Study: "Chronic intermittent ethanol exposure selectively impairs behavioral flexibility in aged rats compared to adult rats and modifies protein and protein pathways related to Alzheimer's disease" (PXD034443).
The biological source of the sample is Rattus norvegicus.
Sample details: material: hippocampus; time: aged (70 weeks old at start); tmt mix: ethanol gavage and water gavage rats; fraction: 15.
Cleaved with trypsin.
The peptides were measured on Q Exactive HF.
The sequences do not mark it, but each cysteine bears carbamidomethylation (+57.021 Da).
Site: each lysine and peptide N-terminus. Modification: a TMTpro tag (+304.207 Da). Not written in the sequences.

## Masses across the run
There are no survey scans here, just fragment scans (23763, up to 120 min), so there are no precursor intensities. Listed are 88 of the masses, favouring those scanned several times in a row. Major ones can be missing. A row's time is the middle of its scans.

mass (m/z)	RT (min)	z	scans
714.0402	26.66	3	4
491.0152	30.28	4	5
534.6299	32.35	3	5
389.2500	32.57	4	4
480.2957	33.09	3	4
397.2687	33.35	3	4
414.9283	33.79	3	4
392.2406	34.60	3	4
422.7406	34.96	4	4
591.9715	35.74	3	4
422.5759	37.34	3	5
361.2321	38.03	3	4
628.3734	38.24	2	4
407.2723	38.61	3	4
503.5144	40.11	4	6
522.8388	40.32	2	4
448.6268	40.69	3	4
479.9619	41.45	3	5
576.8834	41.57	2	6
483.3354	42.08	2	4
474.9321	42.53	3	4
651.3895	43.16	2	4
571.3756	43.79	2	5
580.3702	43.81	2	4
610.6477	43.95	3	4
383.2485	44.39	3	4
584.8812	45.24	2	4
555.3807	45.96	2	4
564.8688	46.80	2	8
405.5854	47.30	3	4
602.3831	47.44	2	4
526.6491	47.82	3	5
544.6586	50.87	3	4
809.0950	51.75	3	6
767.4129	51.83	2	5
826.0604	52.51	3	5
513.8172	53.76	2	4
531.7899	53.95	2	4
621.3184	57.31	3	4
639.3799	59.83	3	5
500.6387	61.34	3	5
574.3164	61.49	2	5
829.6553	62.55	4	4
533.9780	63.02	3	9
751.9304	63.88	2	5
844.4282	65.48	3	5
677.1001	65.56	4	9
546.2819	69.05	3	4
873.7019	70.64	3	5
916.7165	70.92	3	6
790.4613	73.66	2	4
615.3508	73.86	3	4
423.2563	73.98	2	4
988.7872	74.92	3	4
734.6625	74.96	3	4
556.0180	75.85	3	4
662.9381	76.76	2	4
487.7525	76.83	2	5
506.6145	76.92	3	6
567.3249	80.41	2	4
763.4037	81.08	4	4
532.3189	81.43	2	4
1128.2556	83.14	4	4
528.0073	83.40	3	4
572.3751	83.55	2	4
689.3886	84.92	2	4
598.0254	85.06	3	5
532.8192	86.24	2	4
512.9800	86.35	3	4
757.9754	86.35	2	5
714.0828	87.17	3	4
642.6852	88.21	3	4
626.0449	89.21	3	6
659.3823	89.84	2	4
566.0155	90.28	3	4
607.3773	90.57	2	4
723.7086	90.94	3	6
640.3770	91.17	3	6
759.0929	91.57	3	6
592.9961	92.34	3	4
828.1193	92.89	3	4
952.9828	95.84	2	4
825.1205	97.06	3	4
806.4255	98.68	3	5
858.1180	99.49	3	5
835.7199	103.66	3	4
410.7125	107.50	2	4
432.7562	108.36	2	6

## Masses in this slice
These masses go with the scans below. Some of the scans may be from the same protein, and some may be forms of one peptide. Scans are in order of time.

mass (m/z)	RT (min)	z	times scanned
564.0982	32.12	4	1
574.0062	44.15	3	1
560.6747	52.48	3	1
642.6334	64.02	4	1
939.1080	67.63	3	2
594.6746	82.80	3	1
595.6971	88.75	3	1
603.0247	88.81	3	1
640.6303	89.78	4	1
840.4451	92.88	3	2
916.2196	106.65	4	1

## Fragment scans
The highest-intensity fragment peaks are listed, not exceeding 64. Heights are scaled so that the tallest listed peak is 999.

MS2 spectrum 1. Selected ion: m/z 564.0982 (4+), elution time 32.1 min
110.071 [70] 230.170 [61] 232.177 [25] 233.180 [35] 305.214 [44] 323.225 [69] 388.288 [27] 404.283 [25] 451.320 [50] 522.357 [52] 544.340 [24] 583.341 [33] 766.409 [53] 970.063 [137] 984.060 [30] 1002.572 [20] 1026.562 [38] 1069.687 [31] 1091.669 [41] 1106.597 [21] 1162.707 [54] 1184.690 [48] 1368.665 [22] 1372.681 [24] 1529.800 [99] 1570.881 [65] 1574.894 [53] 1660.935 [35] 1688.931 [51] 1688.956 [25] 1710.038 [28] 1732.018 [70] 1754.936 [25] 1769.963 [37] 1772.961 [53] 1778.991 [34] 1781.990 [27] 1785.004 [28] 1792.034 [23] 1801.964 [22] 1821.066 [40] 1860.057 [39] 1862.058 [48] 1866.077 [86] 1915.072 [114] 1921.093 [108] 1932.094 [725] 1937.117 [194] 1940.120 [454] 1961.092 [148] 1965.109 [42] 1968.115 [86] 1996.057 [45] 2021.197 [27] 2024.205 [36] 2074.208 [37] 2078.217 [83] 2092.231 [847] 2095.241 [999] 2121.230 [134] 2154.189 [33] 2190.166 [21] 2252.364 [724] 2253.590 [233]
Proposed sequence: VKPNDKDAK + a sodium ion in place of a proton (+21.982 Da) (site open)
How sure: 0.40
Identified fragments: {"y1+": 451.320, "y2+": 522.357, "y4+": 1069.687, "b1+": 404.283, "b5+": 1184.690, "b7+": 1732.018, "whole tag": 305.214}

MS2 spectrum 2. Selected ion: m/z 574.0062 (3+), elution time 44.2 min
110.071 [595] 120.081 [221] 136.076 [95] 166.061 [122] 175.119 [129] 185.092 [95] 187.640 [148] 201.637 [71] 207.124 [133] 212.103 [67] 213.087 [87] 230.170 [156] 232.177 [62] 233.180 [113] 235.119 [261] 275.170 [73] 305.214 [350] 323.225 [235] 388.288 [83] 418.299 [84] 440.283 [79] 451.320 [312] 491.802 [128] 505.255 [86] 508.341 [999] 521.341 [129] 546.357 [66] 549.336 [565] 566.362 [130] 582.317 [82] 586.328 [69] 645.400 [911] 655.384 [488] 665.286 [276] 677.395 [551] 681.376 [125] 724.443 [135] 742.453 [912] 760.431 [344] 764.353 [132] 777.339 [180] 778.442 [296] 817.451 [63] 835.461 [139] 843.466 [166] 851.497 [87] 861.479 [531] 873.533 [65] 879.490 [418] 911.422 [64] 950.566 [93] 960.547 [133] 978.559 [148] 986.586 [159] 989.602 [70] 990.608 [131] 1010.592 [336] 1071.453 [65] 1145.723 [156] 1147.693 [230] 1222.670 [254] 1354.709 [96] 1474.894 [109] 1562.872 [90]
Proposed sequence: PFQTTVPHGK
How sure: 0.99
Identified fragments: {"y1+": 451.320, "y2+": 508.341, "y3+": 645.400, "y4+": 742.453, "b2+": 549.336, "b3+": 677.395, "b4+": 778.442, "b5+": 879.490, "b6+": 978.559, "y4-H2O+": 724.443, "b4-H2O+": 760.431, "b5-H2O+": 861.479, "b6-H2O+": 960.547, "a2+": 521.341, "a5+": 851.497, "a6+": 950.566, "internal-PH-CO": 207.124, "internal-PH": 235.119, "immonium H": 110.071, "immonium F": 120.081, "whole tag": 305.214}

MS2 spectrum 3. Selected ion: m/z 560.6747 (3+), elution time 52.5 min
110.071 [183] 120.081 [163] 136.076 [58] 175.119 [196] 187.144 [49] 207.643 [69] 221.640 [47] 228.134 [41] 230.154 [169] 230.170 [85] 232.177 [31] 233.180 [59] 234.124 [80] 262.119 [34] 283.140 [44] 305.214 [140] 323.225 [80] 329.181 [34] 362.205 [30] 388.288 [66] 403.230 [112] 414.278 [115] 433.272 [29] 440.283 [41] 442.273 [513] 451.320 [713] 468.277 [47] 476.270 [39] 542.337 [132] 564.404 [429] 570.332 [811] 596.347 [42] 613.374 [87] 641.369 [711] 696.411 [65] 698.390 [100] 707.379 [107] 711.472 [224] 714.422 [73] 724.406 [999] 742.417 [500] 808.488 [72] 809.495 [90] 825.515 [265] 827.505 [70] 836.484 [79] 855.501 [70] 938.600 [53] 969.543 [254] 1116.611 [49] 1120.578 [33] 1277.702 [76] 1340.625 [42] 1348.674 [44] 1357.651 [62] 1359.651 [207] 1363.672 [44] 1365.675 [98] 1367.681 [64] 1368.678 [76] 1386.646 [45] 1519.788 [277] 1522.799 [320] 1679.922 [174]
Proposed sequence: HQATINFLK
How sure: 0.99
Identified fragments: {"y1+": 451.320, "y2+": 564.404, "y3+": 711.472, "y4+": 825.515, "y5+": 938.600, "b1+": 442.273, "b1++": 221.640, "b2+": 570.332, "b3+": 641.369, "b4+": 742.417, "b5+": 855.501, "b6+": 969.543, "b7+": 1116.611, "y4-NH3+": 808.488, "b4-H2O+": 724.406, "b6-H2O++": 476.270, "a1+": 414.278, "a2+": 542.337, "a3+": 613.374, "a4+": 714.422, "a5+": 827.505, "internal-IN": 228.134, "internal-NF-CO": 234.124, "internal-NF": 262.119, "internal-TIN": 329.181, "immonium H": 110.071, "immonium F": 120.081, "whole tag": 305.214}

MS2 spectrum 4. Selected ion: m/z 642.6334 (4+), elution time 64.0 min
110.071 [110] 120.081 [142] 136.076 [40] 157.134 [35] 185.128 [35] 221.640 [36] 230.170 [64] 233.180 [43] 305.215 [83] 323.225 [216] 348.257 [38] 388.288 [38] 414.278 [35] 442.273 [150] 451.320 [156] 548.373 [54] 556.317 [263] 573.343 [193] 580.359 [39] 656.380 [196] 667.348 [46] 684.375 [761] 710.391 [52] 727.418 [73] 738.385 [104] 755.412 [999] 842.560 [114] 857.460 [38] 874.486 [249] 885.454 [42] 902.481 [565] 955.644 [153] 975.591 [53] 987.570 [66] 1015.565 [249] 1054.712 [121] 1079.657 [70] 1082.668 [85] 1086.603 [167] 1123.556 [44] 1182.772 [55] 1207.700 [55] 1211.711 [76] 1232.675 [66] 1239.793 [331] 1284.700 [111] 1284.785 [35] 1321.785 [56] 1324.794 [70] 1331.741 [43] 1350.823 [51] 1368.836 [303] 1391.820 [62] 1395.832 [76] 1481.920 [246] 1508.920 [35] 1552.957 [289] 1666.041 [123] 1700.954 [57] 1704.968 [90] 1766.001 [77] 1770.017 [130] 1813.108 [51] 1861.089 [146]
Proposed sequence: no reliable match

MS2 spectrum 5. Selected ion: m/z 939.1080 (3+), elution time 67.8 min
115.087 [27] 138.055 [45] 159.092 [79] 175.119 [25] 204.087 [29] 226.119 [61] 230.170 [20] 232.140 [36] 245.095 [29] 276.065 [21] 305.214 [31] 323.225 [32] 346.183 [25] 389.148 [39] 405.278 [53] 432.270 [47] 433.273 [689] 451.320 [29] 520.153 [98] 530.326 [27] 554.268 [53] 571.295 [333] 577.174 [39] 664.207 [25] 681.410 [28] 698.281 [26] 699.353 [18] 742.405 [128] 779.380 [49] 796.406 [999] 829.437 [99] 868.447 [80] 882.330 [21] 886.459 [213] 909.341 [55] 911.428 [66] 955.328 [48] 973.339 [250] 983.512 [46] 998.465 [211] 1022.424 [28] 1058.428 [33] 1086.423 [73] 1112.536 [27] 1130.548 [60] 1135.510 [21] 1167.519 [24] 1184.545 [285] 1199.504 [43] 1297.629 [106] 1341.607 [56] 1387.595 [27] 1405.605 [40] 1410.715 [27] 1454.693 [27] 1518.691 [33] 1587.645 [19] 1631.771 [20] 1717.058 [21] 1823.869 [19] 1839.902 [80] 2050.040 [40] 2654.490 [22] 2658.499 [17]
Proposed sequence: QPPDSGPM[+15.9949]CDLLWSDPQPQNGR
How sure: 0.99
Identified fragments: {"y1+": 175.119, "y2+": 232.140, "y3+": 346.183, "y5+": 571.295, "y6+": 699.353, "y7+": 796.406, "y8+": 911.428, "y9+": 998.465, "y10+": 1184.545, "y11+": 1297.629, "y12+": 1410.715, "b1+": 433.273, "b2+": 530.326, "b4+": 742.405, "b5+": 829.437, "b6+": 886.459, "b7+": 983.512, "b8+": 1130.548, "b10+": 1405.605, "b11+": 1518.691, "b12+": 1631.771, "y5-NH3+": 554.268, "y7-NH3+": 779.380, "y10-NH3+": 1167.519, "b6-H2O+": 868.447, "b8-H2O+": 1112.536, "b10-CH4SO+": 1341.607, "b10-H2O+": 1387.595, "b11-CH4SO+": 1454.693, "a1+": 405.278, "internal-PQ": 226.119, "internal-PM[+15.9949]": 245.095, "internal-CD": 276.065, "internal-CDL": 389.148, "internal-PM[+15.9949]CD": 520.153, "immonium W": 159.092, "whole tag": 305.214}

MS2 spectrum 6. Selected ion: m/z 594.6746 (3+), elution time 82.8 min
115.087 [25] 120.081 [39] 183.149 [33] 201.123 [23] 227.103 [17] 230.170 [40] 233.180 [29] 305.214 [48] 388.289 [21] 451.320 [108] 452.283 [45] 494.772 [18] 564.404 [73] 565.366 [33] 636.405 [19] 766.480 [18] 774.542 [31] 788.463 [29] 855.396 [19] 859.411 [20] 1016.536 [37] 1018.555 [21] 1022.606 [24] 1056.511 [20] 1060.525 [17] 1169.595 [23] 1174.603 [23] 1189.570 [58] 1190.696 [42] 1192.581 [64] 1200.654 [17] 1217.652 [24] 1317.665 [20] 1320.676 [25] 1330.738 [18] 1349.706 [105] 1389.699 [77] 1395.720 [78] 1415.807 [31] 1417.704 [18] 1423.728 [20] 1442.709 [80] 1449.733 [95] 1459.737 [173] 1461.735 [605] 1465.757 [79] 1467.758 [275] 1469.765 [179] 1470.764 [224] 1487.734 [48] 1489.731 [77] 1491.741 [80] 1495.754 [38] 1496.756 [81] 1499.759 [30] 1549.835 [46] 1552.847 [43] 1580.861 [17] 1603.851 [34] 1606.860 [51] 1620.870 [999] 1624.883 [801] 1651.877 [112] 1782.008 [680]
Proposed sequence: none found

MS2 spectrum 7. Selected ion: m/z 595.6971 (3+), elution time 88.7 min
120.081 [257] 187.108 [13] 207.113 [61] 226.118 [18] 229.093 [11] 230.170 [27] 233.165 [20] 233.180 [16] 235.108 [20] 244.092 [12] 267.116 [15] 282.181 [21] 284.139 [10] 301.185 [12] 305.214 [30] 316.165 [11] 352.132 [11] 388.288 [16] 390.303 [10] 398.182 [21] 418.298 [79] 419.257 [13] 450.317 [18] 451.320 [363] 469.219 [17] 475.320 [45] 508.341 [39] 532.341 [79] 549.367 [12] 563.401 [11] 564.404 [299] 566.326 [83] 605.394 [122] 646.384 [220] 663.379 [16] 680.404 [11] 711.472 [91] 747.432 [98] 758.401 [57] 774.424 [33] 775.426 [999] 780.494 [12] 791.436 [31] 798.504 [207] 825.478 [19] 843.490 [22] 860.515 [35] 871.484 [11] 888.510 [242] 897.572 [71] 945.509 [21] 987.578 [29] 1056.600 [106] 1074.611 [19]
Proposed sequence: LGGNEIVSFLK
How sure: 0.99
Identified fragments: {"y1+": 451.320, "y2+": 564.404, "y3+": 711.472, "y4+": 798.504, "y5+": 897.572, "b1+": 418.298, "b2+": 475.320, "b3+": 532.341, "b4+": 646.384, "b5+": 775.426, "b6+": 888.510, "b7+": 987.578, "b8+": 1074.611, "y4-H2O+": 780.494, "b5-NH3+": 758.401, "b6-NH3+": 871.484, "b8-H2O+": 1056.600, "a1+": 390.303, "a5+": 747.432, "a6+": 860.515, "internal-VS": 187.108, "internal-SF-CO": 207.113, "internal-GGN": 229.093, "internal-SF": 235.108, "internal-NE": 244.092, "immonium F": 120.081, "whole tag": 305.214}

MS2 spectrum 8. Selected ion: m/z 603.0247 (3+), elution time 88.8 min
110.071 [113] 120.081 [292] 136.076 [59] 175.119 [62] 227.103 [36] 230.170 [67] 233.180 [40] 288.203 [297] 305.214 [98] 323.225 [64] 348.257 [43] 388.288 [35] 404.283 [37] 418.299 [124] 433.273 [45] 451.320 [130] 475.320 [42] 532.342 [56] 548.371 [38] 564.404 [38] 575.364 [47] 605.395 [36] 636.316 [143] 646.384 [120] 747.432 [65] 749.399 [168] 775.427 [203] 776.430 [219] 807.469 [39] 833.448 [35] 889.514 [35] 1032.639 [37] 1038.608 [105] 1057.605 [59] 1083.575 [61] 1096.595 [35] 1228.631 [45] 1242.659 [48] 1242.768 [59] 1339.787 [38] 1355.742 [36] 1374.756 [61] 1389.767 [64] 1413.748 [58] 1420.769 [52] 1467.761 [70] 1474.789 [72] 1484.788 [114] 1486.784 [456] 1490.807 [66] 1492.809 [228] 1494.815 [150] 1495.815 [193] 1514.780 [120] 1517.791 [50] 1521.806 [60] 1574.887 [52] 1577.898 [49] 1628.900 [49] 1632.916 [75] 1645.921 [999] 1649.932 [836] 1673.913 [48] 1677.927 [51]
Proposed sequence: not identified

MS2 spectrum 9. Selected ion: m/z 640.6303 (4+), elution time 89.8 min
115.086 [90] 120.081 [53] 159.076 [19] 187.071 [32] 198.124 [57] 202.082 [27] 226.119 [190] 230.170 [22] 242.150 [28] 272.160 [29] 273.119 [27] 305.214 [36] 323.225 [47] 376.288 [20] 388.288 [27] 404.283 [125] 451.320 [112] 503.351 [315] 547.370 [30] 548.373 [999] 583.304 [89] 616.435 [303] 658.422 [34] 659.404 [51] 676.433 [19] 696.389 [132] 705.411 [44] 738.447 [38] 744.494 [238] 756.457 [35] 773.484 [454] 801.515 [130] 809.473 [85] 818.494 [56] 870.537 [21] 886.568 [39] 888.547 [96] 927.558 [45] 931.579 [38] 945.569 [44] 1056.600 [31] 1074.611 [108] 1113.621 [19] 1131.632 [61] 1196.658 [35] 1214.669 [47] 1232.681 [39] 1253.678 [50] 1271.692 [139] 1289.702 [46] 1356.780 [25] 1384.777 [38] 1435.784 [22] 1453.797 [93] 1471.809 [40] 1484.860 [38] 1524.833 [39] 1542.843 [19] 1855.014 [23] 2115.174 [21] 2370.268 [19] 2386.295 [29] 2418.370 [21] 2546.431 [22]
Proposed sequence: VVLQGSGEGTGLSALLPQPK
How sure: 0.99
Identified fragments: {"y1+": 451.320, "y2+": 548.373, "y3+": 676.433, "y4+": 773.484, "y5+": 886.568, "b1+": 404.283, "b2+": 503.351, "b3+": 616.435, "b4+": 744.494, "b5+": 801.515, "b6+": 888.547, "b7+": 945.569, "b8+": 1074.611, "b9+": 1131.632, "b10+": 1232.681, "b11+": 1289.702, "y3-H2O+": 658.422, "y3-NH3+": 659.404, "y4-NH3+": 756.457, "b6-H2O+": 870.537, "b7-H2O+": 927.558, "b8-H2O+": 1056.600, "b9-H2O+": 1113.621, "b10-H2O+": 1214.669, "b11-H2O+": 1271.692, "b12-H2O+": 1384.777, "b13-H2O+": 1471.809, "b14-H2O+": 1542.843, "a1+": 376.288, "internal-GT": 159.076, "internal-GE": 187.071, "internal-PQ-CO": 198.124, "internal-GSG": 202.082, "internal-PQ": 226.119, "internal-LQ": 242.150, "internal-TGL": 272.160, "internal-QGS": 273.119, "whole tag": 305.214}

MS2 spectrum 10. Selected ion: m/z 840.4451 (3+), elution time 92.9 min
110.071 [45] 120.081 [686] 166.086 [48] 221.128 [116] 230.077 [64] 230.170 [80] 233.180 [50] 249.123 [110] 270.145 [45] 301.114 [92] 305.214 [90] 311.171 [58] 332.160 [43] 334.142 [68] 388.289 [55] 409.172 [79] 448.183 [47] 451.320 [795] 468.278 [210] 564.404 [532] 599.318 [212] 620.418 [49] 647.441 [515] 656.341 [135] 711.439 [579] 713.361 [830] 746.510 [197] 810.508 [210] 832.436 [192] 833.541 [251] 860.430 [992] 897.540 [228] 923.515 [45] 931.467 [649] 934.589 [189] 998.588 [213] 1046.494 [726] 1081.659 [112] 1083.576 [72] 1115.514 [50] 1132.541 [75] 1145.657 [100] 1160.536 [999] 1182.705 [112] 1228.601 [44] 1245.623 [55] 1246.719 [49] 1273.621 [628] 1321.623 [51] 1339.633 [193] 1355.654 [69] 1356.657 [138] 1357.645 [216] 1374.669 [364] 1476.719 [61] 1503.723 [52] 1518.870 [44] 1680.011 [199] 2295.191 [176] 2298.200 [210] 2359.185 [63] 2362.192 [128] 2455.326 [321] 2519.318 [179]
Proposed sequence: YMGGFADNITFTSVM[+15.9949]LK
How sure: 0.99
Identified fragments: {"y1+": 451.320, "y2+": 564.404, "y3+": 711.439, "y4+": 810.508, "y5+": 897.540, "y6+": 998.588, "y7+": 1145.657, "b1+": 468.278, "b2+": 599.318, "b3+": 656.341, "b4+": 713.361, "b5+": 860.430, "b6+": 931.467, "b7+": 1046.494, "b8+": 1160.536, "b9+": 1273.621, "b10+": 1374.669, "y3-CH4SO+": 647.441, "y4-CH4SO+": 746.510, "y5-CH4SO+": 833.541, "y6-CH4SO+": 934.589, "y7-CH4SO+": 1081.659, "y8-CH4SO+": 1182.705, "b10-H2O+": 1356.657, "b10-NH3+": 1357.645, "b11-H2O+": 1503.723, "a5+": 832.436, "a8+": 1132.541, "a9+": 1245.623, "prec+": 2519.318, "internal-TF-CO": 221.128, "internal-DN": 230.077, "internal-TF": 249.123, "internal-ADN": 301.114, "internal-FAD": 334.142, "internal-FADN": 448.183, "immonium F": 120.081, "whole tag": 305.214}

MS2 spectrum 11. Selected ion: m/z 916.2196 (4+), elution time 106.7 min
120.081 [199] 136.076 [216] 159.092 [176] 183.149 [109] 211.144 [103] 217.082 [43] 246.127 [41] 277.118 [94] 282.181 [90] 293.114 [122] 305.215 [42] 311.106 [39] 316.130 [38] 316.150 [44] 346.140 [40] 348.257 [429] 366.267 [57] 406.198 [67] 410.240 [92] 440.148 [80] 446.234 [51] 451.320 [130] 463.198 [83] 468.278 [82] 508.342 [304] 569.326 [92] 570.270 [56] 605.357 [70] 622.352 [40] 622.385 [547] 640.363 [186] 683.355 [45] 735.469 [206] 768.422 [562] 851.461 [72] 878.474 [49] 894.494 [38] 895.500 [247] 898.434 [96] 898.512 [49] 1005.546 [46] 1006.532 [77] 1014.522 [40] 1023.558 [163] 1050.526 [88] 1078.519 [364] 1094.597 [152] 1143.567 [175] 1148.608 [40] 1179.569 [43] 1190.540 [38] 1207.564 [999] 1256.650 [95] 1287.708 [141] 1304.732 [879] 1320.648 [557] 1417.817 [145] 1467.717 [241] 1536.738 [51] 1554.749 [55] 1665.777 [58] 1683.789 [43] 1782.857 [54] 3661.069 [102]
Proposed sequence: YTAQM[+15.9949]YELFSEVFEWLPLAQCINGK
How sure: 0.99
Identified fragments: {"y1+": 451.320, "y2+": 508.342, "y3+": 622.385, "y4+": 735.469, "y5+": 895.500, "y6+": 1023.558, "y7+": 1094.597, "y9+": 1304.732, "y10+": 1417.817, "b1+": 468.278, "b2+": 569.326, "b3+": 640.363, "b4+": 768.422, "b6+": 1078.519, "b7+": 1207.564, "b8+": 1320.648, "b9+": 1467.717, "b10+": 1554.749, "b11+": 1683.789, "b12+": 1782.857, "y3-NH3+": 605.357, "y5-NH3+": 878.474, "y6-NH3+": 1006.532, "y9-NH3+": 1287.708, "b3-H2O+": 622.352, "b5-CH4SO+": 851.461, "b5-NH3+": 898.434, "b6-CH4SO+": 1014.522, "b7-CH4SO+": 1143.567, "b7-NH3+": 1190.540, "b8-CH4SO+": 1256.650, "b10-H2O+": 1536.738, "b11-H2O+": 1665.777, "a6+": 1050.526, "a7+": 1179.569, "internal-LP-CO": 183.149, "internal-LP": 211.144, "internal-SE": 217.082, "internal-FE": 277.118, "internal-PLA": 282.181, "internal-YE": 293.114, "internal-M[+15.9949]Y": 311.106, "internal-EW": 316.130, "internal-SEV": 316.150, "internal-YEL": 406.198, "internal-PLAQ": 410.240, "internal-M[+15.9949]YE": 440.148, "internal-FEW": 463.198, "internal-PLAQC": 570.270, "internal-PLAQCI": 683.355, "immonium F": 120.081, "immonium Y": 136.076, "immonium W": 159.092, "whole tag": 305.215}

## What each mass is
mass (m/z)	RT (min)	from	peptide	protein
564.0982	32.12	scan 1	VKPNDKDAK, carrying a sodium ion in place of a proton (+21.982 Da) at an undetermined site (only a guess)	Ppp5c, if the peptide is right
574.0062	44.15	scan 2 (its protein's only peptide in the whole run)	PFQTTVPHGK	Stxbp5l (rests on one peptide)
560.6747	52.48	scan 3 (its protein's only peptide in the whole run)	HQATINFLK	Luzp2 (rests on one peptide)
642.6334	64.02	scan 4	no label	-
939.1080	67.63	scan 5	QPPDSGPM[+15.9949]CDLLWSDPQPQNGR	Ppp5c
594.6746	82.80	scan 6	no label	-
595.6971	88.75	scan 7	LGGNEIVSFLK	Dolichol-phosphate mannosyltransferase subunit 1 (A6JXN6)
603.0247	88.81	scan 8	no label	-
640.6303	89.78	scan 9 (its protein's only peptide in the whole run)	VVLQGSGEGTGLSALLPQPK	Prcc (rests on one peptide)
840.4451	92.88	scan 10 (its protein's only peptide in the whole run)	YMGGFADNITFTSVM[+15.9949]LK	Ndufb3 (rests on one peptide)
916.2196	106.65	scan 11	YTAQM[+15.9949]YELFSEVFEWLPLAQCINGK	Ppp5c

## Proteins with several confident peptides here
- Scans 5 and 11: 2 peptides of Serine/threonine-protein phosphatase 5 (Ppp5c, P53042). These scans cover residues 323-347 and 374-395 of its 499 residues. Scan 1 may belong here too.